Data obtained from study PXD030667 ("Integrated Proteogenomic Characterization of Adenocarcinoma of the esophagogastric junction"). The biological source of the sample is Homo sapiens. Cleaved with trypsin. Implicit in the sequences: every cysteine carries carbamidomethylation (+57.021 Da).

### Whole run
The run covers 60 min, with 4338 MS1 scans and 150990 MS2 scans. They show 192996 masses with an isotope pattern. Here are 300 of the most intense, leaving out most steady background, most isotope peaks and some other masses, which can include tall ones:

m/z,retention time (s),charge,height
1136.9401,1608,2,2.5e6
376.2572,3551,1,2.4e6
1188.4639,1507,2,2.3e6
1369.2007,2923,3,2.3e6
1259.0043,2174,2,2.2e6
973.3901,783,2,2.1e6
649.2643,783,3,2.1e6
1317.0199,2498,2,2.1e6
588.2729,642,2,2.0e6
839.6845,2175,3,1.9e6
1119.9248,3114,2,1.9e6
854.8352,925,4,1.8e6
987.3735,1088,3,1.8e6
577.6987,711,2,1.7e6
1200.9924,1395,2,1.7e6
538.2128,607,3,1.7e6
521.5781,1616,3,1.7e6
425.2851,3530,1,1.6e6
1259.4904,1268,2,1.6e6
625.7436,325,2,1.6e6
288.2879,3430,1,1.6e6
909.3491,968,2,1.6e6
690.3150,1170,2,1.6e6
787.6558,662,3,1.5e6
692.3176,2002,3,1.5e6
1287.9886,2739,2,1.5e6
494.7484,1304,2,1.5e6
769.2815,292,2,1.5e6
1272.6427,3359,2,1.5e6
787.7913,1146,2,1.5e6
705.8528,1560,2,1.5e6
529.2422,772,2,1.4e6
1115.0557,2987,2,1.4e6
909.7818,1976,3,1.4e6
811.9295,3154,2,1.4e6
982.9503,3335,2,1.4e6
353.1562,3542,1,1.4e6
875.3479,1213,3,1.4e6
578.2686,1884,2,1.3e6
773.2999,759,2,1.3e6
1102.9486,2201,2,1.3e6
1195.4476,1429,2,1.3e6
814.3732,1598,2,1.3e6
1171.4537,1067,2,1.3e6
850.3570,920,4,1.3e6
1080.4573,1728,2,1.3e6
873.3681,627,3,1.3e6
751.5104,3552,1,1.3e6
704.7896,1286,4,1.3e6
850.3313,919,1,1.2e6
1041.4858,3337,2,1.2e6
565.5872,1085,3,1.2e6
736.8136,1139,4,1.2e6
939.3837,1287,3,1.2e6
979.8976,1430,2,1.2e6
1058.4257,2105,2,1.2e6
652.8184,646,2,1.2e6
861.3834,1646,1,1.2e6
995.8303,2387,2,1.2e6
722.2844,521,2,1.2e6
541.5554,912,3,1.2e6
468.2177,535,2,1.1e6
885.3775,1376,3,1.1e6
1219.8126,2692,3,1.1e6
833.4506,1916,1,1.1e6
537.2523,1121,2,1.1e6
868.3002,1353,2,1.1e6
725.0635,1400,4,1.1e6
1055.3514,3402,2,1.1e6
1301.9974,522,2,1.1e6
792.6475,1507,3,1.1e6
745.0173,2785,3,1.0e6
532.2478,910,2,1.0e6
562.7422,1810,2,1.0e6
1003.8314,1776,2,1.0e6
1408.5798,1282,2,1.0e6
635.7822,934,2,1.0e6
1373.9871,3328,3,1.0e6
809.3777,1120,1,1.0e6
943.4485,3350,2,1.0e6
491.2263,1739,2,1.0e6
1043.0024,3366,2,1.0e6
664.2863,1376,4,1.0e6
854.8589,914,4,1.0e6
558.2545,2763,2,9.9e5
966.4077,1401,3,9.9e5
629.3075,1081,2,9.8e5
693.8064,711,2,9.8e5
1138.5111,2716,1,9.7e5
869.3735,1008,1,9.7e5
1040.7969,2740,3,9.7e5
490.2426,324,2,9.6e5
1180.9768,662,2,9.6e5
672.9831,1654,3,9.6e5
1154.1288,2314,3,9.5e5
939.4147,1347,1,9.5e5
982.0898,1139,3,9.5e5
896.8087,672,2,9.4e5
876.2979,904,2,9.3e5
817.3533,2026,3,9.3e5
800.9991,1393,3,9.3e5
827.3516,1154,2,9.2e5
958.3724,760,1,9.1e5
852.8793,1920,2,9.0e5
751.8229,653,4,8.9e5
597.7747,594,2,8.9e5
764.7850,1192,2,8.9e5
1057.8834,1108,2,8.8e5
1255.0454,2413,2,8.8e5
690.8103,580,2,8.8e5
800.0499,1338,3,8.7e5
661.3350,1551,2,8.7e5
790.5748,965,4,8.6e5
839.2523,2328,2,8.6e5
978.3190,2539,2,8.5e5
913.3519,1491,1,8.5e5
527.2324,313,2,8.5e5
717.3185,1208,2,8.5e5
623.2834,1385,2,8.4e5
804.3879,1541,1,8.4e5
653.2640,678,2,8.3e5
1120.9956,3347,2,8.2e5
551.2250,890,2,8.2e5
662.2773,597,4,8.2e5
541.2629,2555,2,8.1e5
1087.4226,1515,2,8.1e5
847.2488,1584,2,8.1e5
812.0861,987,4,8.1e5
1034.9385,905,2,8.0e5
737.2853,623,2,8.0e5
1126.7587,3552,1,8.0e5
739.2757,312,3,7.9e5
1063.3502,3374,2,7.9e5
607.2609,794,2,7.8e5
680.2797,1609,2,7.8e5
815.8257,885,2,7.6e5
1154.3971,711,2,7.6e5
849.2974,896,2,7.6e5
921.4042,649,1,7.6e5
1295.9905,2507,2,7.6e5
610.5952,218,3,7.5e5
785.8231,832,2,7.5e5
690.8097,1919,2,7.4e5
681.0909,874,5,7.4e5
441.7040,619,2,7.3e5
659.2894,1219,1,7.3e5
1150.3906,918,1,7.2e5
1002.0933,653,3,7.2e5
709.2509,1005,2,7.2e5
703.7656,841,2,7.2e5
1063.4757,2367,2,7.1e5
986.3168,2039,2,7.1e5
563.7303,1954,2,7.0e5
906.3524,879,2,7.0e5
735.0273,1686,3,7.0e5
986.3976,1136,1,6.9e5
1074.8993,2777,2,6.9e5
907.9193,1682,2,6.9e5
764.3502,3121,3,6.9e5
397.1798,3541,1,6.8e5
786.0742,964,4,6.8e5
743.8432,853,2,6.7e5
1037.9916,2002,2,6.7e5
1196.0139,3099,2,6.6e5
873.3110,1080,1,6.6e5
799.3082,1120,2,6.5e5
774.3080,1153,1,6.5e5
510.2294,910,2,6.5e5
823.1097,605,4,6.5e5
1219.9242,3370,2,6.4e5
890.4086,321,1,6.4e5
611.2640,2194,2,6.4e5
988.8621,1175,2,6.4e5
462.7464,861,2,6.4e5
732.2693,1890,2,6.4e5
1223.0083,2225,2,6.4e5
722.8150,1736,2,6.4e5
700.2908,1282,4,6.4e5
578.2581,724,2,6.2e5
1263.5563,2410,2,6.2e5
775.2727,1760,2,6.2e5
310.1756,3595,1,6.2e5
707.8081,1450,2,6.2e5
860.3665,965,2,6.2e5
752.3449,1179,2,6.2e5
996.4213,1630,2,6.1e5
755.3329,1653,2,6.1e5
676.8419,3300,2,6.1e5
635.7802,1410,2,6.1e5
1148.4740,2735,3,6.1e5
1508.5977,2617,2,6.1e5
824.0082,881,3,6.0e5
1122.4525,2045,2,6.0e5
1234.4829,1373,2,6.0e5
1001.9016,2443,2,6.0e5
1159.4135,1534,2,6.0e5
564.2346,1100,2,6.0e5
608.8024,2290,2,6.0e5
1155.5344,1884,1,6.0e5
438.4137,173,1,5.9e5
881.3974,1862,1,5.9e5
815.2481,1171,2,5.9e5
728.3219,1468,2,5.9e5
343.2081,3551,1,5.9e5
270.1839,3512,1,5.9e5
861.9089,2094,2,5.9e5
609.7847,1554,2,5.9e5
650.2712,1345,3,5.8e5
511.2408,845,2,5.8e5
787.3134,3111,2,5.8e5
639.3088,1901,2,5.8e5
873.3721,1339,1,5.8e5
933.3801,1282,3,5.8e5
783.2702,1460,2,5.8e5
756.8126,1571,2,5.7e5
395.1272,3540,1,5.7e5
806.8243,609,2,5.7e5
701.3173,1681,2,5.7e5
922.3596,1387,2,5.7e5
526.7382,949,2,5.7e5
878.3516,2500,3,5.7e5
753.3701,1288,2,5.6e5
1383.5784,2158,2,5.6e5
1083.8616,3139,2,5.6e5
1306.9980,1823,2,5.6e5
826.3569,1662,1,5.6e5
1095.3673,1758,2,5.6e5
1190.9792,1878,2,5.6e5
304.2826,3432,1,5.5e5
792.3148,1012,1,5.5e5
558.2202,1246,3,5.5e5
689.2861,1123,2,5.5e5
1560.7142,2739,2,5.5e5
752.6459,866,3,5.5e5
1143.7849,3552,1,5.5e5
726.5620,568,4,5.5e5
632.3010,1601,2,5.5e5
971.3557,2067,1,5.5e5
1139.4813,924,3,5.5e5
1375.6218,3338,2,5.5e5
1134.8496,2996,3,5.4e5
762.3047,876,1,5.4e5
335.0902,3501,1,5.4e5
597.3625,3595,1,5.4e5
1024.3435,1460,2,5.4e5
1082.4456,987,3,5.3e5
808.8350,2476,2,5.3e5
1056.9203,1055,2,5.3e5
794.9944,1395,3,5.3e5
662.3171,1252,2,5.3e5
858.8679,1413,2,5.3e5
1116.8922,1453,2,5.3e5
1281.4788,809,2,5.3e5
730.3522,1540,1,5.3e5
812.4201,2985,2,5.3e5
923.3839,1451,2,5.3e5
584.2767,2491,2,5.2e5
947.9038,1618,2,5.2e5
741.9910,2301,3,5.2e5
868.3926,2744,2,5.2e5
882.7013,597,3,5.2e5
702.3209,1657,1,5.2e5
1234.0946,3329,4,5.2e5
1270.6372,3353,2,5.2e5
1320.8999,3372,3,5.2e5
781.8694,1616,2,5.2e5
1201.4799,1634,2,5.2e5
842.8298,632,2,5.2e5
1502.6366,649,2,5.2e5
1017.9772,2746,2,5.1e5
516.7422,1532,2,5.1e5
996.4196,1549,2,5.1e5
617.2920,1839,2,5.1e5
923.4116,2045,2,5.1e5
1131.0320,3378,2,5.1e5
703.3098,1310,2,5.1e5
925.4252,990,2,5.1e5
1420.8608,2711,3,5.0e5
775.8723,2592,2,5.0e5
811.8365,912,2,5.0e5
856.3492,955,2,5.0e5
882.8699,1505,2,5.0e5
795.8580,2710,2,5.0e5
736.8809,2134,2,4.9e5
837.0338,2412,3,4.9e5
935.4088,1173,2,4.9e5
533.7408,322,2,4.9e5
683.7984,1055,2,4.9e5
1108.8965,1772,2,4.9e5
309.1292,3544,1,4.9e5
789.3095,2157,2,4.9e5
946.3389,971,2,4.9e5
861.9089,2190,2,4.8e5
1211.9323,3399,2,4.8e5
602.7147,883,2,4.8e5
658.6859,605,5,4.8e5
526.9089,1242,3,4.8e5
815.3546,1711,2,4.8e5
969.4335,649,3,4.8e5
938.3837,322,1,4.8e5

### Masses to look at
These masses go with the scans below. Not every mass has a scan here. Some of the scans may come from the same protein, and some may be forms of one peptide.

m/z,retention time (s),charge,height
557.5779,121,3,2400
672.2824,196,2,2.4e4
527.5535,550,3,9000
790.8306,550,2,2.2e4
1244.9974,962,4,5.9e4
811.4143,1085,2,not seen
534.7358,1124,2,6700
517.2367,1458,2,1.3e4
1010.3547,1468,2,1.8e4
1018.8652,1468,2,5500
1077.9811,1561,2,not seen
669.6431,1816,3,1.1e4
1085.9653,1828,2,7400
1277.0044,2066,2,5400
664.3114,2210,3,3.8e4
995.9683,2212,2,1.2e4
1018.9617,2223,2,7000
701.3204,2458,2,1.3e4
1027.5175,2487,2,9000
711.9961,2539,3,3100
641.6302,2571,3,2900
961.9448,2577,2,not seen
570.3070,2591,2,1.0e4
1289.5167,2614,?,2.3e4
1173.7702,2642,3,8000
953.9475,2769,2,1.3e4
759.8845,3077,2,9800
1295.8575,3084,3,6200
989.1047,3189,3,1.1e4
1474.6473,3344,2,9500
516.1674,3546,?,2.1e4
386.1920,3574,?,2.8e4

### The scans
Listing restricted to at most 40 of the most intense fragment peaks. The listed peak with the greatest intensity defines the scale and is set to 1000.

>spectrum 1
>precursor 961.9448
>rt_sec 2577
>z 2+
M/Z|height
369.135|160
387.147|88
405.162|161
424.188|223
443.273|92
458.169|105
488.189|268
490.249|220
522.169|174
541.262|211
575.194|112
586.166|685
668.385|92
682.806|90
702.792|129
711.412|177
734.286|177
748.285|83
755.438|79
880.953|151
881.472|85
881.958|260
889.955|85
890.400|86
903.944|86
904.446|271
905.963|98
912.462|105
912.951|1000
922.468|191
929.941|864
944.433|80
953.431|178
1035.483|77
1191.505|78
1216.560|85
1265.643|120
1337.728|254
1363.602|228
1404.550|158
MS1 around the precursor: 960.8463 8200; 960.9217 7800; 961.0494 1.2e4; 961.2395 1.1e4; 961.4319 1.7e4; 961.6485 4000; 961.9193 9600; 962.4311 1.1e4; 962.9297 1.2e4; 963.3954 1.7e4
Fragment ions: 711.412 = y(7), 1337.728 = y(13), 586.166 = b(4), 488.189 = b(4)-H3PO4, 522.169 = b(4)-CH4SO, 912.951 = prec-H3PO4²⁺, 929.941 = prec-CH4SO²⁺, 953.431 = prec-NH3²⁺
Sequence: RM(+15.99)S(+79.97)DPPLSTMPTAPGLR (prob. 60%); or something unlisted (prob. 40%)
Protein: SH3 domain-binding protein 2 (SH3BP2, P78314), if the peptide is right

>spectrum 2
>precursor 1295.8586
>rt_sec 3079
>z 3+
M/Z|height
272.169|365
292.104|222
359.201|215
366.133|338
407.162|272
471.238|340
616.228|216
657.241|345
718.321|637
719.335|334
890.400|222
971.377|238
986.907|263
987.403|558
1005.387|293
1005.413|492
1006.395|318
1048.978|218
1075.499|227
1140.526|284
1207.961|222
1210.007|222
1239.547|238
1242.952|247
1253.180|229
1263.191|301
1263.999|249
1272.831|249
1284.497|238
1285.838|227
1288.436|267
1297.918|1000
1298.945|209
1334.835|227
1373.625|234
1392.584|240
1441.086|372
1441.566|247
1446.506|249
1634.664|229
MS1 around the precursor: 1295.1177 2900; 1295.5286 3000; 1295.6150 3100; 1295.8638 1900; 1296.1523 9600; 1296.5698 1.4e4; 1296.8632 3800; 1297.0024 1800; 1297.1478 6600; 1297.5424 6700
Fragment ions: 272.169 = y(2) +PR, 359.201 = y(3) +S, 718.321 = y(6) +CQA, 1075.499 = y(9) +EDL, 1441.086 = y(25)²⁺, 1005.413 = b(11), 1373.625 = b(15), 987.403 = b(11)-H2O, 1263.191 = prec-H3PO4³⁺
Sequence: ASNVSSDGGTEPSALVDDNGSEEDFS(+79.97)YEDLCQASPR (prob. 45%); or ASNVSSDGGTEPSALVDDNGSEEDFSY(+79.97)EDLCQASPR (prob. 10%); or something unlisted (prob. 45%)
These differ only in where the modification sits.
Protein: Isoform 6 of Spermatogenesis-associated protein 13 (SPATA13, Q96N96-6) (or a close relative), if the peptide is right

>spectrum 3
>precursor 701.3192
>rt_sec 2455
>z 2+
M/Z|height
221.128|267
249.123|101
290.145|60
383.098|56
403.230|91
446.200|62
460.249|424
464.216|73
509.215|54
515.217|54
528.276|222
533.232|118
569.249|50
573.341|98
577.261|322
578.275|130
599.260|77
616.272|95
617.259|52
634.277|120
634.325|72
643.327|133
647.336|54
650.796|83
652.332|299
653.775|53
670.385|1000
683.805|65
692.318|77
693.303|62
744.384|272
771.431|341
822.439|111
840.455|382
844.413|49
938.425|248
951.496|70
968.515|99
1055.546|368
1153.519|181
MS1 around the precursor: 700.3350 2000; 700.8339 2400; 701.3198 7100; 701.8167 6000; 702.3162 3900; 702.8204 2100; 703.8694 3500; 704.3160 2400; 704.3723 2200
Fragment ions: 290.145 = y(2) +DR, 403.230 = y(3) +L, 460.249 = y(4) +G, 573.341 = y(5) +I, 670.385 = y(6) +P, 771.431 = y(7) +T, 938.425 = y(8) +S(+79.97), 1153.519 = y(10) +SQ, 577.261 = y(10)²⁺, 650.796 = y(11)²⁺ +F, 249.123 = b(2) +TF, 464.216 = b(4) +SQ, 840.455 = y(8)-H3PO4, 968.515 = y(9)-H3PO4, 1055.546 = y(10)-H3PO4, 528.276 = y(10)-H3PO4²⁺, 446.200 = b(4)-H2O, 533.232 = b(5)-H3PO4, 634.277 = b(6)-H3PO4, 844.413 = b(8)-H3PO4, 221.128 = a(2), 652.332 = prec-H3PO4²⁺, 692.318 = prec-H2O²⁺
Sequence: TFSQS(+79.97)TPIGLDR (prob. 95%)
Protein: Isoform 6 of Spermatogenesis-associated protein 13 (SPATA13, Q96N96-6) (or a close relative)

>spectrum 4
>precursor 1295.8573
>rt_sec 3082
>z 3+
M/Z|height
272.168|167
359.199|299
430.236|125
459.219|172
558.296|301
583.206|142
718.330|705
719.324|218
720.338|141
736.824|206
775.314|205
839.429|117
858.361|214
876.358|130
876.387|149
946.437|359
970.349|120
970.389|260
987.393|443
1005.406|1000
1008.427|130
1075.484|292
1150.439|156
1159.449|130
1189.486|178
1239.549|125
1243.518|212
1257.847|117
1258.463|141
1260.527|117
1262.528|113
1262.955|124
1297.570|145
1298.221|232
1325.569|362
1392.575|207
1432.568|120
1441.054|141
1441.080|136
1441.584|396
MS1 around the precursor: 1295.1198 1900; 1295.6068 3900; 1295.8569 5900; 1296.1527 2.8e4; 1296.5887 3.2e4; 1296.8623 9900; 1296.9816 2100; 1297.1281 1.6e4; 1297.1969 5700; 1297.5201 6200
Fragment ions: 272.168 = y(2) +PR, 359.199 = y(3) +S, 430.236 = y(4) +A, 558.296 = y(5) +Q, 718.330 = y(6) +C, 946.437 = y(8) +DL, 1075.484 = y(9) +E, 1325.569 = y(11) +SY, 736.824 = y(12)²⁺ +F, 1392.575 = y(24)²⁺, 1441.080 = y(25)²⁺ +P, 459.219 = b(5), 775.314 = b(9), 876.358 = b(10) +T, 1005.406 = b(11) +E, 1189.486 = b(13) +PS, 1260.527 = b(14) +A, 1432.568 = y(25)-NH3²⁺, 858.361 = b(10)-H2O, 987.393 = b(11)-H2O, 1243.518 = b(14)-NH3, 1441.584 = y(25)²⁺ iso1
Sequence: ASNVSSDGGTEPSALVDDNGS(+79.97)EEDFSYEDLCQASPR (prob. 85%); or something unlisted (prob. 15%)
Protein: Isoform 6 of Spermatogenesis-associated protein 13 (SPATA13, Q96N96-6) (or a close relative)

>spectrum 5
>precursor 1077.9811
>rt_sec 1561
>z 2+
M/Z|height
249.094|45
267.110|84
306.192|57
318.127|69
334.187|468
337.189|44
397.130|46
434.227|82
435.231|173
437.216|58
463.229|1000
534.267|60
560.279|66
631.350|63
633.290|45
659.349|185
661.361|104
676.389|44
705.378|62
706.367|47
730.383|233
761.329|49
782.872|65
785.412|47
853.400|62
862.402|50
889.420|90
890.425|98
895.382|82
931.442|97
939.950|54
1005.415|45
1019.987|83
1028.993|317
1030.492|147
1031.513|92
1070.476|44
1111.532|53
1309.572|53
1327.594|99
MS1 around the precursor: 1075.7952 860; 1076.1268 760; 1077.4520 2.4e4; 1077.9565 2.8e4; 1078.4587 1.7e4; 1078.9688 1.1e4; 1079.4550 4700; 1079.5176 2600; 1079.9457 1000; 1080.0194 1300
Fragment ions: 659.349 = y(5), 730.383 = y(6) +A, 1327.594 = b(12)-H3PO4, 1028.993 = prec-H3PO4²⁺
Sequence: ISM(+15.99)IS(+79.97)PPQDGRM(+15.99)APCARR (prob. 30%); or IS(+79.97)M(+15.99)ISPPQDGRM(+15.99)APCARR (prob. 25%); or something unlisted (prob. 45%)
These differ only in where the modification sits.
Protein: Isoform 5 of Probable E3 SUMO-protein ligase RNF212 (RNF212, Q495C1-5), if the peptide is right

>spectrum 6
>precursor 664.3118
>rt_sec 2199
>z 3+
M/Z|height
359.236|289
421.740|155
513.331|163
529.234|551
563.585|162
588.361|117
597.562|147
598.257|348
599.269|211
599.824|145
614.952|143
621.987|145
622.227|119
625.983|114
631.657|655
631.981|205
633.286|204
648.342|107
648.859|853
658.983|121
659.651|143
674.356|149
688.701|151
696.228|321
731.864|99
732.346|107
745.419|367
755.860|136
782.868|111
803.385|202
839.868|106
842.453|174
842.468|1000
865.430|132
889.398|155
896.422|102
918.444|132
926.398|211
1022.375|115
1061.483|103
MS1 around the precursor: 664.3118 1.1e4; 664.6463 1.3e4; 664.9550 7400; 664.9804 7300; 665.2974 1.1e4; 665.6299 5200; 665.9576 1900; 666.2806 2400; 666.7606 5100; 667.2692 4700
Fragment ions: 359.236 = y(3) +AIR, 745.419 = y(7), 842.468 = y(8) +P, 421.740 = y(8)²⁺, 599.824 = y(11)²⁺ +PMK, 731.864 = y(13)²⁺ +S(+79.97)P, 529.234 = b(4), 696.228 = b(5) +S(+79.97), 598.257 = b(5)-H3PO4, 803.385 = b(15)-H3PO4²⁺, 631.657 = prec-H3PO4³⁺
Sequence: REQDS(+79.97)PPMKPSALDAIR (prob. 90%)
Protein: Reticulon-1 (RTN1, Q16799)

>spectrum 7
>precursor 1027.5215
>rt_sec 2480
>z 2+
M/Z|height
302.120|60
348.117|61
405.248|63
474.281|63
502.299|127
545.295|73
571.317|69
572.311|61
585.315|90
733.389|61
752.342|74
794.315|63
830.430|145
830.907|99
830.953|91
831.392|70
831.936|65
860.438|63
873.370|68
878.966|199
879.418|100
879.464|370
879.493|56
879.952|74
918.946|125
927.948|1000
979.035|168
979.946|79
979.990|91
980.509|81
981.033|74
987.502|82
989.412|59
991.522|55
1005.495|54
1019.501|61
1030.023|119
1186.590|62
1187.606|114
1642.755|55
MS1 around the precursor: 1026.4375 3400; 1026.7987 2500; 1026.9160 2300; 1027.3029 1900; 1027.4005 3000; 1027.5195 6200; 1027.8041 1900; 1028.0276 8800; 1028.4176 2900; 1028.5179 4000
Fragment ions: 545.295 = y(5), 860.438 = y(8) +LSD, 1186.590 = y(11) +PTQ, 830.907 = y(15)²⁺, 879.418 = y(16)²⁺ +P, 927.948 = y(17)²⁺ +P, 733.389 = y(14)-H3PO4²⁺, 1642.755 = y(15)-H2O, 830.430 = y(16)-H3PO4²⁺, 878.966 = y(17)-H3PO4²⁺, 918.946 = y(17)-H2O²⁺, 571.317 = b(6)-NH3, 405.248 = int. PPPI, 502.299 = int. PPPPI, 879.464 = y(17)-H3PO4²⁺ iso1
Sequence: KAPPPPIS(+79.97)PTQLSDVSSPR (prob. 85%); or something unlisted (prob. 15%)
Protein: Ankycorbin (RAI14, Q9P0K7)

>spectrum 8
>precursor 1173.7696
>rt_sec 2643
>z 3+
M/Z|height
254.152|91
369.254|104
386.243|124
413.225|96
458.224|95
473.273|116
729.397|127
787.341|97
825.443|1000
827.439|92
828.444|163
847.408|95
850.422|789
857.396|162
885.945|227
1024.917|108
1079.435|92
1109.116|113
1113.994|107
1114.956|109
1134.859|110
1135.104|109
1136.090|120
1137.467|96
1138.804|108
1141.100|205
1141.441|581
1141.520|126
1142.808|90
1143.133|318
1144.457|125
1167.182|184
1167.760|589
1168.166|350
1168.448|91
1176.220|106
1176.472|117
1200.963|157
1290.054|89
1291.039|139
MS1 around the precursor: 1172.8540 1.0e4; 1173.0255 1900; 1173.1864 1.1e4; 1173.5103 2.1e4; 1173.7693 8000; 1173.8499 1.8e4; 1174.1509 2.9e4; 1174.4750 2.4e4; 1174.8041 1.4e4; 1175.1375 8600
Fragment ions: -
Sequence: not identified

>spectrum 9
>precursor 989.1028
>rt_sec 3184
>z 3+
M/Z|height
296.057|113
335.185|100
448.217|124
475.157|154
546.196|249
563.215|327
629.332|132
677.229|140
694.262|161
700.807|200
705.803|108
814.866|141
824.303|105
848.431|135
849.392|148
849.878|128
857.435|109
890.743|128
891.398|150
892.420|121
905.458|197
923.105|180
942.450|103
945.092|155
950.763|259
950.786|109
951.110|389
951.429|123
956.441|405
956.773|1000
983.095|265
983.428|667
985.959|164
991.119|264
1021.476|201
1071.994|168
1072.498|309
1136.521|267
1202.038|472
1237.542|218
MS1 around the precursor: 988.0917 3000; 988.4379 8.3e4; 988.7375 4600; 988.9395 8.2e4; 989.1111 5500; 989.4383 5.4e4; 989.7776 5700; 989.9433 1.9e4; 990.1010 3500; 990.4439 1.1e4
Fragment ions: 942.450 = y(19)²⁺, 985.959 = y(20)²⁺ +S, 1021.476 = y(21)²⁺ +A, 1071.994 = y(22)²⁺ +T, 1136.521 = y(23)²⁺ +E, 1202.038 = y(24)²⁺ +M, 1237.542 = y(25)²⁺ +A, 890.743 = y(27)³⁺ +PV, 563.215 = b(5), 694.262 = b(6) +M, 475.157 = b(4)-NH3, 546.196 = b(5)-NH3, 677.229 = b(6)-NH3, 956.441 = prec-H3PO4³⁺, 983.095 = prec-H2O³⁺, 983.428 = prec-NH3³⁺, 956.773 = prec-H3PO4³⁺ iso1, 1072.498 = y(22)²⁺ iso1
Sequence: QS(+79.97)PVAMETASTGVAGVSSAMDHTFSTTSK (prob. 90%)
Protein: Reticulon-1 (RTN1, Q16799)

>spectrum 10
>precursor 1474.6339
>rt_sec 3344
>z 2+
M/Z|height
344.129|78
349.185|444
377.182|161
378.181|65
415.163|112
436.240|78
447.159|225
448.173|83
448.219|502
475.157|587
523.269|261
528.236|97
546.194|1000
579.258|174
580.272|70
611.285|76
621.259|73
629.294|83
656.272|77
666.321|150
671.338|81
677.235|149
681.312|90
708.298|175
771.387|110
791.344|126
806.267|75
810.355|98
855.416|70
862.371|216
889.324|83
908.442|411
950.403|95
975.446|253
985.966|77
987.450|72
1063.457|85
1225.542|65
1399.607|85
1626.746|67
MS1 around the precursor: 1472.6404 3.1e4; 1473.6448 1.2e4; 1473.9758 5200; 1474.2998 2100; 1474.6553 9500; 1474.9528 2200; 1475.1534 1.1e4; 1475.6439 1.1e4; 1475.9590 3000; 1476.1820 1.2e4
Relative to scan 9, this peptide measures about 17.03 Da lighter. Shared peaks include that scan's y(20)²⁺. Shifted by that mass: that scan's b(5) to 546.194, b(6) to 677.235.
Fragment ions: 436.240 = y(4), 523.269 = y(5) +S, 771.387 = y(7) +TF, 908.442 = y(8) +H, 1225.542 = y(11) +AMD, 1399.607 = y(13) +SS, 1626.746 = y(16) +AGV, 985.966 = y(20)²⁺, 475.157 = b(4), 546.194 = b(5) +A, 677.235 = b(6) +M, 806.267 = b(7) +E, 377.182 = b(4)-H3PO4, 448.219 = b(5)-H3PO4, 579.258 = b(6)-H3PO4, 708.298 = b(7)-H3PO4, 889.324 = b(8)-H2O, 447.159 = a(4), 629.294 = int. PVAMET
Sequence: (-17.03)-QS(+79.97)PVAMETASTGVAGVSSAMDHTFSTTSK (prob. 90%)
Protein: Reticulon-1 (RTN1, Q16799)

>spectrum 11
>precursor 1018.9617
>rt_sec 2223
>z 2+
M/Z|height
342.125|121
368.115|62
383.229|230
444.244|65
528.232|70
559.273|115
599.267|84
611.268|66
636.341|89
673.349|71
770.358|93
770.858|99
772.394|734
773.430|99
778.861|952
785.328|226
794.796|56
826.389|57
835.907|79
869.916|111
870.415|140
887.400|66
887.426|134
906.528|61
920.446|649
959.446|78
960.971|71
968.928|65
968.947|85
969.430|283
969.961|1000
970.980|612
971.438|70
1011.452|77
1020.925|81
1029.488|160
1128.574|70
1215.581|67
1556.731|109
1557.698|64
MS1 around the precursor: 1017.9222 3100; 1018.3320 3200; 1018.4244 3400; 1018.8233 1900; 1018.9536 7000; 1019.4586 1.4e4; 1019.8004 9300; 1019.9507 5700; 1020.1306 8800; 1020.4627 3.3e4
Fragment ions: 772.394 = y(6), 887.426 = y(7) +D, 1029.488 = y(9) +AA, 1128.574 = y(10) +V, 1215.581 = y(11) +S, 1556.731 = y(14) +PED, 778.861 = y(14)²⁺, 368.115 = b(3) +SLS(+79.97), 770.358 = y(14)-NH3²⁺, 826.389 = y(15)-H2O²⁺, 869.916 = y(16)-H3PO4²⁺, 383.229 = b(4)-H3PO4, 969.961 = prec-H3PO4²⁺, 528.232 = int. PEDSV, 599.267 = int. PEDSVA, 770.858 = y(14)-NH3²⁺ iso1, 870.415 = y(16)-H3PO4²⁺ iso1
Sequence: SLS(+79.97)IPEDSVAADPQKEDR (prob. 70%); or S(+79.97)LSIPEDSVAADPQKEDR (prob. 20%)
These differ only in where the modification sits.
Protein: Isoform 6 of Spermatogenesis-associated protein 13 (SPATA13, Q96N96-6)

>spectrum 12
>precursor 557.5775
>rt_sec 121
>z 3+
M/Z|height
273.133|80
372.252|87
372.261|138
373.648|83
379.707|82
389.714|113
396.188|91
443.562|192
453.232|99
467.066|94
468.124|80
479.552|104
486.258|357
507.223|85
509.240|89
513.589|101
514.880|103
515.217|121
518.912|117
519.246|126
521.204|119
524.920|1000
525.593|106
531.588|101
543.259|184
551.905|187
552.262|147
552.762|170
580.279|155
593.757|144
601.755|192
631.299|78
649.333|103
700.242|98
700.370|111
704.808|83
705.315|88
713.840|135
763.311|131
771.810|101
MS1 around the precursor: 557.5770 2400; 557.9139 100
Fragment ions: -
Sequence: unidentified

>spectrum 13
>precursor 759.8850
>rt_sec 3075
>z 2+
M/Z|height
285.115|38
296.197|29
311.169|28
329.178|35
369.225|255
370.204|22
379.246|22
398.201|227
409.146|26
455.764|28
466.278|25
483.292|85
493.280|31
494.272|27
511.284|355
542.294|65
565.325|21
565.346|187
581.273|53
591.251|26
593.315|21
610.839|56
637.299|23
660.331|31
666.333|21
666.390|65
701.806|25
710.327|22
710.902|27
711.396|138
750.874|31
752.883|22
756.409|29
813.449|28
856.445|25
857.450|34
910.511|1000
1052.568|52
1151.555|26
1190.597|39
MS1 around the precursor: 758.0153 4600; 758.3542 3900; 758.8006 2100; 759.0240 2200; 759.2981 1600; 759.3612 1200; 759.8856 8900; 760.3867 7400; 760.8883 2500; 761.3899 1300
Fragment ions: 369.225 = y(3) +PPR, 565.346 = y(5) +PV, 666.390 = y(6) +T, 813.449 = y(7) +F, 910.511 = y(8) +P, 455.764 = y(8)²⁺, 1190.597 = y(10) +S(+79.97)I, 329.178 = b(3) +LSQ, 610.839 = y(11)-H3PO4²⁺, 311.169 = b(3)-H2O, 398.201 = b(4)-H3PO4, 511.284 = b(5)-H3PO4, 591.251 = b(5)-H2O, 856.445 = b(8)-H3PO4, 1052.568 = b(10)-H3PO4, 710.902 = prec-H3PO4²⁺, 750.874 = prec-H2O²⁺, 409.146 = int. QS(+79.97)I, 542.294 = int. PFTPV
Sequence: LSQS(+79.97)IPFTPVPPR (prob. 99%)
Protein: Transient receptor potential cation channel subfamily M member 7 (TRPM7, Q96QT4)

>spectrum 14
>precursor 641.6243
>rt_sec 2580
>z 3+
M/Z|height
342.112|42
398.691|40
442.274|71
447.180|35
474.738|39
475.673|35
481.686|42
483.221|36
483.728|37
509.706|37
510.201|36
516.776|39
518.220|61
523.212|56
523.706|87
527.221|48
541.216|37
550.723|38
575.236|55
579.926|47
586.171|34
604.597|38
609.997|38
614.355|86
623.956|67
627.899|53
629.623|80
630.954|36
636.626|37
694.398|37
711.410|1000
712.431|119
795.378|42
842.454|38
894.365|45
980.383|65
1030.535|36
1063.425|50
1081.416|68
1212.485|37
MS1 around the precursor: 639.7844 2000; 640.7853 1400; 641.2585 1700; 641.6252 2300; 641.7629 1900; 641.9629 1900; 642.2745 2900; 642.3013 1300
Fragment ions: 442.274 = y(4), 614.355 = y(6) +TA, 711.410 = y(7) +P, 842.454 = y(8) +M, 1030.535 = y(10) +ST, 586.171 = b(4), 342.112 = b(5)²⁺ +P, 447.180 = b(7)²⁺ +PL, 980.383 = b(8) +S, 1081.416 = b(9) +T, 541.216 = b(9)²⁺, 1212.485 = b(10) +M, 694.398 = y(7)-NH3, 795.378 = b(7)-H3PO4, 481.686 = b(8)-H2O²⁺, 1063.425 = b(9)-H2O
Sequence: RM(+15.99)S(+79.97)DPPLSTMPTAPGLR (prob. 99%)
Protein: SH3 domain-binding protein 2 (SH3BP2, P78314)

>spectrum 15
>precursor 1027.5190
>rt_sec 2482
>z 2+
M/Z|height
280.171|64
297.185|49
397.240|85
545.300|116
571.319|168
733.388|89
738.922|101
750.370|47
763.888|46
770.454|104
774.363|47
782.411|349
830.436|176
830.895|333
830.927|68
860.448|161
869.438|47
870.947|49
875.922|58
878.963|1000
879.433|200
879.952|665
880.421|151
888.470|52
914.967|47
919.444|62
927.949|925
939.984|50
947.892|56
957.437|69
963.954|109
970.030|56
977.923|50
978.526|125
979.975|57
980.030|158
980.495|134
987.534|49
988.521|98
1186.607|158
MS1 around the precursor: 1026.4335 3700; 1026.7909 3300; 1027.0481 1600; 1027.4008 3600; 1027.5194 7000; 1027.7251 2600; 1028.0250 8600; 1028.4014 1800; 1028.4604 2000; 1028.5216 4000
Same precursor as scan 7 and at about the same time. Shared peaks include that scan's y(5), y(8), y(11), y(15)²⁺, y(16)²⁺ and y(17)²⁺.
Fragment ions: 545.300 = y(5), 860.448 = y(8) +LSD, 988.521 = y(9) +Q, 1186.607 = y(11) +PT, 830.895 = y(15)²⁺, 879.433 = y(16)²⁺ +P, 927.949 = y(17)²⁺ +P, 733.388 = y(14)-H3PO4²⁺, 830.436 = y(16)-H3PO4²⁺, 878.963 = y(17)-H3PO4²⁺, 919.444 = y(17)-NH3²⁺, 280.171 = b(3)-NH3, 571.319 = b(6)-NH3, 770.454 = b(8)-H3PO4, 978.526 = prec-H3PO4²⁺
Sequence: KAPPPPIS(+79.97)PTQLSDVSSPR (prob. 90%)
Protein: Ankycorbin (RAI14, Q9P0K7)

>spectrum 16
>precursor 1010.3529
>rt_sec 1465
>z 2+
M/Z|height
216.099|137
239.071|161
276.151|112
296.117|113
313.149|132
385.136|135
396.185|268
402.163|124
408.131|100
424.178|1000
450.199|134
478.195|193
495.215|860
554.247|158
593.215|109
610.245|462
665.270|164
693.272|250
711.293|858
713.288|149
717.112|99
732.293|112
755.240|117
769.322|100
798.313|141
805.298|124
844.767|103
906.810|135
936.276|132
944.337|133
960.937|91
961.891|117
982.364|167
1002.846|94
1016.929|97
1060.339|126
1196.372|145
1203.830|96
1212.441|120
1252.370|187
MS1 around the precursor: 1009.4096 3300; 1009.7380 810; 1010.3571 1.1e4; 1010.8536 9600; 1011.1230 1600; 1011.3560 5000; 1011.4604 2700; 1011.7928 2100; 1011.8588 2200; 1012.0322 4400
Fragment ions: 276.151 = y(2) +EK, 554.247 = y(4) +DY, 798.313 = y(6) +DE, 1252.370 = y(10), 296.117 = b(3) +(-17.03)-QPS, 424.178 = b(4) +Q, 495.215 = b(5) +A, 610.245 = b(6) +D, 711.293 = b(7) +T, 665.270 = y(5)-H2O, 982.364 = y(8)-H3PO4, 478.195 = b(5)-NH3, 593.215 = b(6)-NH3, 693.272 = b(7)-H2O, 396.185 = a(4), 313.149 = int. PSQ, 402.163 = int. SQAD
Sequence: (-17.03)-QPSQADTGGDDS(+79.97)DEDYEK (prob. 90%); or (-17.03)-QPSQADT(+79.97)GGDDSDEDYEK (prob. 10%)
These differ only in where the modification sits.
Protein: SH3 domain-binding protein 2 (SH3BP2, P78314)

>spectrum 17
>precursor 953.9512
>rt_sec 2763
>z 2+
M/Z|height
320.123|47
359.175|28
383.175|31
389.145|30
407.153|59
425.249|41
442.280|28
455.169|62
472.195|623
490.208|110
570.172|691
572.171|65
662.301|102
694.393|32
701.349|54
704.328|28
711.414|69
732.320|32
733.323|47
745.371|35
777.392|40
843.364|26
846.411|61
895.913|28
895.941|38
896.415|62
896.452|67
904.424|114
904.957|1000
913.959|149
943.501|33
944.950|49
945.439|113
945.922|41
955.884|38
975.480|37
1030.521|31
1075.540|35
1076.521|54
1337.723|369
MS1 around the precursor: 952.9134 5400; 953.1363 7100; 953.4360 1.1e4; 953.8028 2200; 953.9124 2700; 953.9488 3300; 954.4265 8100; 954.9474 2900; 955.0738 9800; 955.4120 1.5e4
Compared with scan 14, this peptide measures about 15.96 Da lighter. The peaks in common include that scan's y(4), y(7) and y(10).
Fragment ions: 442.280 = y(4), 711.414 = y(7) +PTA, 943.501 = y(9) +TM, 1030.521 = y(10) +S, 1337.723 = y(13) +PPL, 570.172 = b(4), 733.323 = b(13)²⁺, 425.249 = y(4)-NH3, 694.393 = y(7)-NH3, 472.195 = b(4)-H3PO4, 904.957 = prec-H3PO4²⁺, 944.950 = prec-H2O²⁺, 945.439 = prec-NH3²⁺
Sequence: RMS(+79.97)DPPLSTMPTAPGLR (prob. 90%)
Protein: SH3 domain-binding protein 2 (SH3BP2, P78314)

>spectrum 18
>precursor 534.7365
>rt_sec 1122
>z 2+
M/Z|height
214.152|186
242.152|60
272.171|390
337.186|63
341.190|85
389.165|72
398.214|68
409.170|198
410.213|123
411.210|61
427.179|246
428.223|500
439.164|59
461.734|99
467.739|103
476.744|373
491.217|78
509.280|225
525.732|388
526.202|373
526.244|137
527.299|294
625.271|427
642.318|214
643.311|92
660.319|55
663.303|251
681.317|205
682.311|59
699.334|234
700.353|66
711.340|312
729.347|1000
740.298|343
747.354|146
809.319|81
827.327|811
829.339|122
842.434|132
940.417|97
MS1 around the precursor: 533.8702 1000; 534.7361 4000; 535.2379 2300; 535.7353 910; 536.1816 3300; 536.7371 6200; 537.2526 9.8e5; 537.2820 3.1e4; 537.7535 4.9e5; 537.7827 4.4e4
Fragment ions: 272.171 = y(2) +PR, 439.164 = y(3) +S(+79.97), 526.202 = y(4) +S, 625.271 = y(5) +V, 740.298 = y(6) +D, 827.327 = y(7) +S, 940.417 = y(8) +L, 242.152 = b(2) +QL, 341.190 = y(3)-H3PO4, 428.223 = y(4)-H3PO4, 527.299 = y(5)-H3PO4, 642.318 = y(6)-H3PO4, 729.347 = y(7)-H3PO4, 809.319 = y(7)-H2O, 842.434 = y(8)-H3PO4, 427.179 = b(4)-NH3, 526.244 = b(5)-NH3, 699.334 = b(7)-H3PO4, 214.152 = a(2), 525.732 = prec-H2O²⁺, 389.165 = int. SDVS
Sequence: QLSDVSS(+79.97)PR (prob. 99%)
Protein: Ankycorbin (RAI14, Q9P0K7)

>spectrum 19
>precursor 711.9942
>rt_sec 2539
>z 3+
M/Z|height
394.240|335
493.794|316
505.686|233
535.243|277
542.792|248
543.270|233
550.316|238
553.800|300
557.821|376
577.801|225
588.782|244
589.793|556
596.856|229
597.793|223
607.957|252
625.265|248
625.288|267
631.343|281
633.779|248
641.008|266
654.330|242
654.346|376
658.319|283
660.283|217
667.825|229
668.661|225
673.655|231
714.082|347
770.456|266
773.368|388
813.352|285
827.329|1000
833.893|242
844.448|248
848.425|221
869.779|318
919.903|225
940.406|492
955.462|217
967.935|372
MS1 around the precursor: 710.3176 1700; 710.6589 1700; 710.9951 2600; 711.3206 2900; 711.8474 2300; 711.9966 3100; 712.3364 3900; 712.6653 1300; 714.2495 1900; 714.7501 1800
Relative to scan 18, the neutral mass is about 1065.50 Da heavier. Shared peaks include that scan's y(5), y(7) and y(8).
Fragment ions: 625.265 = y(5), 827.329 = y(7) +SD, 940.406 = y(8) +L, 633.779 = y(11)²⁺ +PTQ, 967.935 = y(17)²⁺, 394.240 = b(4), 597.793 = b(11)²⁺, 654.346 = b(12)²⁺ +L, 848.425 = b(16)²⁺, 625.288 = y(11)-NH3²⁺, 773.368 = y(14)-H3PO4²⁺, 813.352 = y(14)-H2O²⁺, 770.456 = b(8)-H3PO4, 588.782 = b(11)-H2O²⁺
Sequence: KAPPPPIS(+79.97)PTQLSDVSS(+79.97)PR (prob. 60%); or KAPPPPIS(+79.97)PTQLSDVS(+79.97)SPR (prob. 30%)
These differ only in where the modification sits.
Protein: Ankycorbin (RAI14, Q9P0K7)

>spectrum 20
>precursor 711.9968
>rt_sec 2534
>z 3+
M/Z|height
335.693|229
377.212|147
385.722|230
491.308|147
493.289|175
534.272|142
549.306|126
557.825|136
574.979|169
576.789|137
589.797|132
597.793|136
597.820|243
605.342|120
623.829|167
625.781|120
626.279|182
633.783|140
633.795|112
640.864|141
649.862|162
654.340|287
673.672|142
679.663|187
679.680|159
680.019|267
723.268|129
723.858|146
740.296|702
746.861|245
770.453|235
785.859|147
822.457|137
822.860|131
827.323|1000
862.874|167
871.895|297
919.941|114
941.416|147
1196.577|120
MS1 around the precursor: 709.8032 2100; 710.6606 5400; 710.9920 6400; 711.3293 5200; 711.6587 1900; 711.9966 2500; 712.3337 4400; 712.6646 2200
Fragment ions: 740.296 = y(6), 827.323 = y(7) +S, 633.795 = y(11)²⁺, 597.793 = b(11)²⁺, 654.340 = b(12)²⁺ +L, 723.268 = y(6)-NH3, 377.212 = b(4)-NH3, 770.453 = b(8)-H3PO4, 605.342 = b(12)-H3PO4²⁺, 746.861 = b(14)-NH3²⁺
Sequence: KAPPPPIS(+79.97)PTQLSDVSS(+79.97)PR (prob. 35%); or KAPPPPIS(+79.97)PTQLSDVS(+79.97)SPR (prob. 25%); or something unlisted (prob. 40%)
These differ only in where the modification sits.
Protein: Ankycorbin (RAI14, Q9P0K7), if the peptide is right

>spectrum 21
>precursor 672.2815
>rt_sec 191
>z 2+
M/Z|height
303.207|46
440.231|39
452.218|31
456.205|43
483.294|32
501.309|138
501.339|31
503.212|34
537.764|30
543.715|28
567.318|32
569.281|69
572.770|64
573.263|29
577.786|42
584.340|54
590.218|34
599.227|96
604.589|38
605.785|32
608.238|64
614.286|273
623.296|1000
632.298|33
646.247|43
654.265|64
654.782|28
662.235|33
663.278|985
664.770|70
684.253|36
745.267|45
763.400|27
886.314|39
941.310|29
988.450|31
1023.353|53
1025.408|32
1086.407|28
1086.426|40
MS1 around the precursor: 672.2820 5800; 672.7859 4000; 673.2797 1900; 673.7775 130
Fragment ions: 303.207 = y(2) +RK, 501.309 = y(4) +PT, 1086.426 = y(8), 543.715 = y(8)²⁺, 662.235 = b(5), 599.227 = b(9)²⁺, 483.294 = y(4)-H2O, 584.340 = y(5)-H3PO4, 988.450 = y(8)-H3PO4, 745.267 = b(6)-H3PO4, 1023.353 = b(8)-H2O, 590.218 = b(9)-H2O²⁺, 623.296 = prec-H3PO4²⁺, 663.278 = prec-H2O²⁺
Sequence: EKDECT(+79.97)PTRK (prob. 90%)
Protein: U2 snRNP-associated SURP motif-containing protein (U2SURP, O15042)

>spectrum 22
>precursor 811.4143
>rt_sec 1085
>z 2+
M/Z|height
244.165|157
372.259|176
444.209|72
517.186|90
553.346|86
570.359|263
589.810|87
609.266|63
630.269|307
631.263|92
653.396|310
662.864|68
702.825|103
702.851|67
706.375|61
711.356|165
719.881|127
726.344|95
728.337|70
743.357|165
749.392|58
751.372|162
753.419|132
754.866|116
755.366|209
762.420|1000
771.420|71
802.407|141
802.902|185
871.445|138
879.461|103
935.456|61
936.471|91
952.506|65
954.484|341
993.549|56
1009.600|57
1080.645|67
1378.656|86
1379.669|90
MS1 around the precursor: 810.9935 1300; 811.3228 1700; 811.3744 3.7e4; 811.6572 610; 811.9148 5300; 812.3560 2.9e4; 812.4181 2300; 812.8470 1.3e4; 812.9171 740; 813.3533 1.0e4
Fragment ions: 244.165 = y(2) +PK, 372.259 = y(3) +K, 570.359 = y(5) +PT, 751.372 = y(6) +T(+79.97), 879.461 = y(7) +K, 589.810 = y(10)²⁺ +ADL, 711.356 = y(12)²⁺ +QD, 754.866 = y(13)²⁺ +S, 444.209 = b(4), 630.269 = b(6) +AD, 743.357 = b(7) +L, 871.445 = b(8) +K, 1378.656 = b(12), 653.396 = y(6)-H3PO4, 1009.600 = y(9)-H3PO4, 1080.645 = y(10)-H3PO4, 702.851 = y(12)-NH3²⁺, 954.484 = b(9)-H3PO4, 762.420 = prec-H3PO4²⁺, 802.407 = prec-H2O²⁺, 802.902 = prec-NH3²⁺, 755.366 = y(13)²⁺ iso1, 1379.669 = b(12) iso1
Sequence: ISQDADLKT(+79.97)PTKPK (prob. 98%)
Protein: Ankycorbin (RAI14, Q9P0K7)

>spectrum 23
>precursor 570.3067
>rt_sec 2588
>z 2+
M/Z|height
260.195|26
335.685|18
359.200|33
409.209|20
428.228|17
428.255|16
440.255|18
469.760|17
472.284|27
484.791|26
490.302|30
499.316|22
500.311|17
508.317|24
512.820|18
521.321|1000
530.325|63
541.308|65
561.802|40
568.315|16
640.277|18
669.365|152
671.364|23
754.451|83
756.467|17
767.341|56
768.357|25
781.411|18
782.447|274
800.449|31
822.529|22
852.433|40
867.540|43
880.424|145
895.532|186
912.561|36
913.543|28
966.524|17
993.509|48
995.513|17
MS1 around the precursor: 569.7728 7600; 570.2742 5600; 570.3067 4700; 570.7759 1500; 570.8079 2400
Fragment ions: 260.195 = y(2) +LK, 781.411 = y(6), 359.200 = b(3) +TTR, 472.284 = b(4) +L, 767.341 = b(6) +S(+79.97)Q, 880.424 = b(7) +L, 993.509 = b(8) +L, 541.308 = b(5)-H3PO4, 669.365 = b(6)-H3PO4, 782.447 = b(7)-H3PO4, 895.532 = b(8)-H3PO4, 521.321 = prec-H3PO4²⁺, 561.802 = prec-NH3²⁺
Sequence: TTRLS(+79.97)QLLK (prob. 99%)
Protein: Rho guanine nucleotide exchange factor 37 (ARHGEF37, A1IGU5)

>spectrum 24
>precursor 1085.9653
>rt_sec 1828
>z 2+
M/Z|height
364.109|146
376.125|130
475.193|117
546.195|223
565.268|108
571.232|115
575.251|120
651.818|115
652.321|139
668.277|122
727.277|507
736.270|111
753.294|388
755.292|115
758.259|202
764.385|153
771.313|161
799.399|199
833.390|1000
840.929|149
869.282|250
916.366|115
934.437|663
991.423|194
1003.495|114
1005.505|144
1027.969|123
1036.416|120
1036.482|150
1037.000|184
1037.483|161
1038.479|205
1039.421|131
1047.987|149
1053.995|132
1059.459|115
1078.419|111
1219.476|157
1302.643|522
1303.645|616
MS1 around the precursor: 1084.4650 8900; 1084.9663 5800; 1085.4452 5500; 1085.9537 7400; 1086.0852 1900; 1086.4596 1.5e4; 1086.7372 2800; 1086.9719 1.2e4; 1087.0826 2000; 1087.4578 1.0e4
Fragment ions: 833.390 = y(8), 934.437 = y(9) +T, 1302.643 = y(13), 651.818 = y(13)²⁺, 764.385 = y(15)²⁺ +PQ, 376.125 = b(3) +SQC, 869.282 = b(7), 546.195 = b(5)-H3PO4, 771.313 = b(7)-H3PO4, 1219.476 = b(11)-H2O, 652.321 = y(13)²⁺ iso1, 1303.645 = y(13) iso1
Sequence: SQCTS(+79.97)PQPGTITPSASGCVR (prob. 75%); or SQCT(+79.97)SPQPGTITPSASGCVR (prob. 10%); or something unlisted (prob. 15%)
These differ only in where the modification sits.
Protein: Storkhead-box protein 2 (STOX2, Q9P2F5)

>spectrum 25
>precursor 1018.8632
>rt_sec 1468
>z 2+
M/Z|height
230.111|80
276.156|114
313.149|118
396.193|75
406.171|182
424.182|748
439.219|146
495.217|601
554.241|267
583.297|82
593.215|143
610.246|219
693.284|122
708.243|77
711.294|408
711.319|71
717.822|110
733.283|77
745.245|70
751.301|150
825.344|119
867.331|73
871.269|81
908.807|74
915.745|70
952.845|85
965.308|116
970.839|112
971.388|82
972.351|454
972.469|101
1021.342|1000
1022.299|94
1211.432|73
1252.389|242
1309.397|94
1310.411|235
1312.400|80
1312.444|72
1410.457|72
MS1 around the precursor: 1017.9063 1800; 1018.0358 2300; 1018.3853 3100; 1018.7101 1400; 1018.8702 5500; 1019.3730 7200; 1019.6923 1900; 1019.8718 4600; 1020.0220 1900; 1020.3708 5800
Compared with scan 16, the neutral mass is about 17.02 Da heavier. Shared peaks include that scan's y(2), y(4) and y(10).
Fragment ions: 276.156 = y(2) +EK, 439.219 = y(3) +Y, 554.241 = y(4) +D, 965.308 = y(7) +S(+79.97)DE, 1252.389 = y(10) +GDD, 1309.397 = y(11) +G, 1410.457 = y(12) +T, 313.149 = b(3) +QPS, 867.331 = y(7)-H3PO4, 1211.432 = y(11)-H3PO4, 424.182 = b(4)-NH3, 495.217 = b(5)-NH3, 610.246 = b(6)-NH3, 711.294 = b(7)-NH3, 825.344 = b(9)-NH3
Sequence: QPSQADTGGDDS(+79.97)DEDYEK (prob. 90%)
Protein: SH3 domain-binding protein 2 (SH3BP2, P78314)

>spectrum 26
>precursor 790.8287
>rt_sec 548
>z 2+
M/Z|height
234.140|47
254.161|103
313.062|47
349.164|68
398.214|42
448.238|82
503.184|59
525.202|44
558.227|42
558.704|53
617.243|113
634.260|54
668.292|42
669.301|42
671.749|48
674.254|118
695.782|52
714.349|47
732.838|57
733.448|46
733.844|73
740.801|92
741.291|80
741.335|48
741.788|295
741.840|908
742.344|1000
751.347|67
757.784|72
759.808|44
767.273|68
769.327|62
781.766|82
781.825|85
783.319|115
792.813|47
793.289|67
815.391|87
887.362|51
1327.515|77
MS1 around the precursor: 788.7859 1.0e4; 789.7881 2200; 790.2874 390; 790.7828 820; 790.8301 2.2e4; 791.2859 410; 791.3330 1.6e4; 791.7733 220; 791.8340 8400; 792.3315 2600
Fragment ions: 448.238 = y(4), 714.349 = y(6) +HE, 815.391 = y(7) +T, 1327.515 = y(11), 254.161 = b(2) +RP, 674.254 = b(11)²⁺, 349.164 = y(6)-NH3²⁺, 668.292 = b(6)-H3PO4, 558.704 = b(9)-NH3²⁺, 741.840 = prec-H3PO4²⁺, 781.825 = prec-H2O²⁺, 742.344 = prec-H3PO4²⁺ iso1
Sequence: RPS(+79.97)TEDTHEVDSK (prob. 60%); or RPST(+79.97)EDTHEVDSK (prob. 30%)
These differ only in where the modification sits.
Protein: Transient receptor potential cation channel subfamily M member 7 (TRPM7, Q96QT4)

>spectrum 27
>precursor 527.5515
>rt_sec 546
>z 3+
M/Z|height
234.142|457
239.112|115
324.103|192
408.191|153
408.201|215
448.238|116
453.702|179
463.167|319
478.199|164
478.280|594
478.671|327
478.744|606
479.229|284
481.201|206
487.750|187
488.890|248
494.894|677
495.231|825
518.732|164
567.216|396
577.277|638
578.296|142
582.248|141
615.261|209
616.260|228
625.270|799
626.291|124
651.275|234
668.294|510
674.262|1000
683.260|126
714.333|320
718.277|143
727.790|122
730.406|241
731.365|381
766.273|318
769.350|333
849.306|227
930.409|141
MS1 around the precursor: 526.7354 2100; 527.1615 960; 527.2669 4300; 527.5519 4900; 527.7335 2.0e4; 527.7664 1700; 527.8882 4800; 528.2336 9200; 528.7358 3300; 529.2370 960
Fragment ions: 234.142 = y(2) +SK, 448.238 = y(4) +VD, 577.277 = y(5) +E, 714.333 = y(6) +H, 408.201 = y(7)²⁺ +T, 930.409 = y(8) +D, 766.273 = b(6), 567.216 = b(9)²⁺ +THE, 674.262 = b(11)²⁺ +VD, 615.261 = y(11)-H3PO4²⁺, 668.294 = b(6)-H3PO4, 769.350 = b(7)-H3PO4, 849.306 = b(7)-H2O, 453.702 = b(8)-H3PO4²⁺, 625.270 = b(11)-H3PO4²⁺, 494.894 = prec-H3PO4³⁺, 239.112 = int. TH, 481.201 = int. HEVD, 495.231 = prec-H3PO4³⁺ iso1
Sequence: RPS(+79.97)TEDTHEVDSK (prob. 65%); or RPST(+79.97)EDTHEVDSK (prob. 35%)
These differ only in where the modification sits.
Protein: Transient receptor potential cation channel subfamily M member 7 (TRPM7, Q96QT4)

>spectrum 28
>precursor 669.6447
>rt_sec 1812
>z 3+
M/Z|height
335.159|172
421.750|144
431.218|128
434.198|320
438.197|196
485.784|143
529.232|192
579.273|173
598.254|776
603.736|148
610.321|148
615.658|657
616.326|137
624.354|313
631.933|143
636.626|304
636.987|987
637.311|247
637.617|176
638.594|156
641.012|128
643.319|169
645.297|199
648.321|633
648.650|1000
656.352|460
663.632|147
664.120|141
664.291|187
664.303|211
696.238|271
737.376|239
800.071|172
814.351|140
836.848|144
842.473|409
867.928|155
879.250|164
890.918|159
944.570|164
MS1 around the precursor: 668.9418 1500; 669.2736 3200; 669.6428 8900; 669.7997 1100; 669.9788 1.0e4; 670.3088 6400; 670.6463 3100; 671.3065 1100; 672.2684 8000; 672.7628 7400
Relative to scan 6, the neutral mass is about 16.00 Da heavier. Shared peaks include that scan's b(4), b(5) and y(8).
Fragment ions: 842.473 = y(8), 485.784 = y(9)²⁺ +K, 656.352 = y(12)²⁺ +PPM(+15.99), 529.232 = b(4), 696.238 = b(5) +S(+79.97), 624.354 = y(12)-CH4SO²⁺, 598.254 = b(5)-H3PO4, 867.928 = b(16)-H3PO4²⁺, 636.987 = prec-H3PO4³⁺, 663.632 = prec-H2O³⁺
Sequence: REQDS(+79.97)PPM(+15.99)KPSALDAIR (prob. 90%)
Protein: Reticulon-1 (RTN1, Q16799)

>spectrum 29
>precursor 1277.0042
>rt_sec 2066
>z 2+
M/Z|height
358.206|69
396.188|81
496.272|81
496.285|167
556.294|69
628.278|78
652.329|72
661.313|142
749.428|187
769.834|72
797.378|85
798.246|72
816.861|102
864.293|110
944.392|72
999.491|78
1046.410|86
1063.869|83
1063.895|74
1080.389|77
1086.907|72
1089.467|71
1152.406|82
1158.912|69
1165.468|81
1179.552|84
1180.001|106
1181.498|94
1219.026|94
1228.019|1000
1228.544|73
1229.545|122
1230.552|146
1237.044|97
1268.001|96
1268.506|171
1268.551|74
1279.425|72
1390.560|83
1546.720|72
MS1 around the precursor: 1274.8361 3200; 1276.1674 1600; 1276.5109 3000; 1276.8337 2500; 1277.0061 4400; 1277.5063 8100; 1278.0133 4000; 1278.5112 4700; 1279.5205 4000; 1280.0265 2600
Fragment ions: -
Sequence: no reliable match

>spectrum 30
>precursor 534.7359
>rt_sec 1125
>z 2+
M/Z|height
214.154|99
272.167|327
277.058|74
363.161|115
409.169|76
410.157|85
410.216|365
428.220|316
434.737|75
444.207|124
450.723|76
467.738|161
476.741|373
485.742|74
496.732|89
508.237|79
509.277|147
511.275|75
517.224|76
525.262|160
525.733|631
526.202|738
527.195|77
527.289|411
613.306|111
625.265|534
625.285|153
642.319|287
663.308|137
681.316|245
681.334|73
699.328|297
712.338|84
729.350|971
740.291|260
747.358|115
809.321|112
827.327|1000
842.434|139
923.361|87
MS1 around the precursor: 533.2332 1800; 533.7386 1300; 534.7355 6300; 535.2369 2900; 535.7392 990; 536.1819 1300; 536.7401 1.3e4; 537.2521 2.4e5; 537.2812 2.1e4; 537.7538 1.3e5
The same precursor as scan 18 and at about the same time. The peaks in common include scan 18's y(2), y(4), y(5), y(6) and y(7).
Fragment ions: 272.167 = y(2) +PR, 526.202 = y(4) +SS(+79.97), 625.265 = y(5) +V, 740.291 = y(6) +D, 827.327 = y(7) +S, 444.207 = b(4), 428.220 = y(4)-H3PO4, 527.289 = y(5)-H3PO4, 642.319 = y(6)-H3PO4, 729.350 = y(7)-H3PO4, 809.321 = y(7)-H2O, 842.434 = y(8)-H3PO4, 525.262 = b(5)-H2O, 699.328 = b(7)-H3PO4, 214.154 = a(2), 485.742 = prec-H3PO4²⁺, 525.733 = prec-H2O²⁺
Sequence: QLSDVSS(+79.97)PR (prob. 85%); or QLSDVS(+79.97)SPR (prob. 10%)
These differ only in where the modification sits.
Protein: Ankycorbin (RAI14, Q9P0K7)

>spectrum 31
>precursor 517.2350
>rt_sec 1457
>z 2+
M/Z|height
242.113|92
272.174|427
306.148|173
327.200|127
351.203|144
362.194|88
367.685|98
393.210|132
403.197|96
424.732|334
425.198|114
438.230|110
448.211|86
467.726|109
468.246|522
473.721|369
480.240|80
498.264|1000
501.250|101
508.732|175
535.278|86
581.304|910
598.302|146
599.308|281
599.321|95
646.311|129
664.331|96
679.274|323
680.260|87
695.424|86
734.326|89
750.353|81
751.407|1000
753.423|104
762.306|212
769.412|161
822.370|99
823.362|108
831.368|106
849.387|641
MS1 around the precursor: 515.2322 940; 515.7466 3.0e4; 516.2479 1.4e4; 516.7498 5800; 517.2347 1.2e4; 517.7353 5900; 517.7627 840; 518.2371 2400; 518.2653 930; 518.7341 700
Fragment ions: 272.174 = y(2) +PR, 498.264 = y(4) +PE, 679.274 = y(5) +T(+79.97), 849.387 = y(7) +GL, 425.198 = y(7)²⁺, 473.721 = y(8)²⁺ +P, 242.113 = b(3) +SPG, 762.306 = b(7), 581.304 = y(5)-H3PO4, 751.407 = y(7)-H3PO4, 831.368 = y(7)-H2O, 424.732 = y(8)-H3PO4²⁺, 438.230 = b(5)-H3PO4, 535.278 = b(6)-H3PO4, 664.331 = b(7)-H3PO4, 468.246 = prec-H3PO4²⁺, 508.732 = prec-NH3²⁺
Sequence: SPGLT(+79.97)PEPR (prob. 99%)
Protein: P-selectin glycoprotein ligand 1 (SELPLG, Q14242)

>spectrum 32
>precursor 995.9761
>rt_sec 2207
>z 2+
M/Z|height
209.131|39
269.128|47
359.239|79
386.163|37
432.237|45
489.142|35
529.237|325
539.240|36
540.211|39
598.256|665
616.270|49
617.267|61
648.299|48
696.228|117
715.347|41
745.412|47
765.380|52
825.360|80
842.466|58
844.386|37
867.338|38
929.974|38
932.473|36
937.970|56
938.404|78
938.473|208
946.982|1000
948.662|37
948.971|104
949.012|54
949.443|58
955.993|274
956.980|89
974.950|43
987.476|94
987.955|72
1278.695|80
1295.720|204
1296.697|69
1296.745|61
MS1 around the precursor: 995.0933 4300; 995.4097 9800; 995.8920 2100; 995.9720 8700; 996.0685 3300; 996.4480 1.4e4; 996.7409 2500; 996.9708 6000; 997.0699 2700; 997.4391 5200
Same neutral mass as scan 6, in a different charge state and at about the same time. Shared peaks include that scan's b(4), b(5), y(3), y(7) and y(8).
Fragment ions: 359.239 = y(3) +AIR, 745.412 = y(7), 842.466 = y(8) +P, 1295.720 = y(12), 529.237 = b(4), 696.228 = b(5) +S(+79.97), 1278.695 = y(12)-NH3, 844.386 = y(15)-H2O²⁺, 269.128 = b(2)-NH3, 598.256 = b(5)-H3PO4, 946.982 = prec-H3PO4²⁺, 987.476 = prec-NH3²⁺
Sequence: REQDS(+79.97)PPMKPSALDAIR (prob. 90%)
Protein: Reticulon-1 (RTN1, Q16799)

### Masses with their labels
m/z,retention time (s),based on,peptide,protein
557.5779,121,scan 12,unlabelled,-
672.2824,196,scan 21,EKDECT(+79.97)PTRK,U2SURP
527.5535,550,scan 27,RPS(+79.97)TEDTHEVDSK (site uncertain),TRPM7
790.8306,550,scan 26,RPS(+79.97)TEDTHEVDSK (site uncertain),TRPM7
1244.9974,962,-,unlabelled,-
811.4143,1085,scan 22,ISQDADLKT(+79.97)PTKPK,RAI14
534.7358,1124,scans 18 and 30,QLSDVSS(+79.97)PR,RAI14
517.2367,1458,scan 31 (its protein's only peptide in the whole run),SPGLT(+79.97)PEPR,SELPLG (rests on one peptide)
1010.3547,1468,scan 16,(-17.03)-QPSQADTGGDDS(+79.97)DEDYEK (site uncertain),SH3BP2
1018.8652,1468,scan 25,QPSQADTGGDDS(+79.97)DEDYEK,SH3BP2
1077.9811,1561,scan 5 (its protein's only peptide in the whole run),ISM(+15.99)IS(+79.97)PPQDGRM(+15.99)APCARR (only a guess),"RNF212, if the peptide is right (rests on one peptide)"
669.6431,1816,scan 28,REQDS(+79.97)PPM(+15.99)KPSALDAIR,RTN1
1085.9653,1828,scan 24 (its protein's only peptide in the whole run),SQCTS(+79.97)PQPGTITPSASGCVR (site uncertain),STOX2 (rests on one peptide)
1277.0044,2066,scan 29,unlabelled,-
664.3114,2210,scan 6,REQDS(+79.97)PPMKPSALDAIR,RTN1
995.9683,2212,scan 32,REQDS(+79.97)PPMKPSALDAIR,RTN1
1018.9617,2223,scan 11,SLS(+79.97)IPEDSVAADPQKEDR (site uncertain),SPATA13
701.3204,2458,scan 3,TFSQS(+79.97)TPIGLDR,SPATA13 (or a close relative)
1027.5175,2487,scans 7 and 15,KAPPPPIS(+79.97)PTQLSDVSSPR,RAI14
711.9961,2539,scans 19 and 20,KAPPPPIS(+79.97)PTQLSDVSS(+79.97)PR (site uncertain),RAI14
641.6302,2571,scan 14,RM(+15.99)S(+79.97)DPPLSTMPTAPGLR,SH3BP2
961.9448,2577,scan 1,RM(+15.99)S(+79.97)DPPLSTMPTAPGLR (uncertain),"SH3BP2, if the peptide is right"
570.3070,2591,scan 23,TTRLS(+79.97)QLLK,ARHGEF37
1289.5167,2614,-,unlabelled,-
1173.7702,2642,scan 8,unlabelled,-
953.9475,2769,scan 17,RMS(+79.97)DPPLSTMPTAPGLR,SH3BP2
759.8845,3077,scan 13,LSQS(+79.97)IPFTPVPPR,TRPM7
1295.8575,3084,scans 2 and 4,ASNVSSDGGTEPSALVDDNGS(+79.97)EEDFSYEDLCQASPR,SPATA13 (or a close relative)
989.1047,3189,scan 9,QS(+79.97)PVAMETASTGVAGVSSAMDHTFSTTSK,RTN1
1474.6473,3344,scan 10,(-17.03)-QS(+79.97)PVAMETASTGVAGVSSAMDHTFSTTSK,RTN1
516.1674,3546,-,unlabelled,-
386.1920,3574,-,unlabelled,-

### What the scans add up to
- Scans 3, 4 and 11: 3 peptides of Isoform 6 of Spermatogenesis-associated protein 13 (SPATA13, Q96N96-6). These scans cover residues 600-617, 699-710 and 719-754 of its 1277 residues. 2 of the peptides could also come from a close relative. Scan 2 may belong here too.
- Scans 6, 9, 10, 28 and 32: 2 peptides of Reticulon-1 (RTN1, Q16799). These scans cover residues 70-98 and 483-499 of its 776 residues.
- Scans 7, 15, 18, 19, 22 and 30: 3 peptides of Ankycorbin (RAI14, Q9P0K7). These scans cover residues 241-254 and 274-292 of its 980 residues. Scan 20 may belong here too.
- Scans 13, 26 and 27: 2 peptides of Transient receptor potential cation channel subfamily M member 7 (TRPM7, Q96QT4). These scans cover residues 1502-1514 and 1566-1578 of its 1865 residues.
- Scans 14, 16, 17 and 25: 2 peptides of SH3 domain-binding protein 2 (SH3BP2, P78314). These scans cover residues 276-292 and 433-450 of its 561 residues. Scan 1 may belong here too.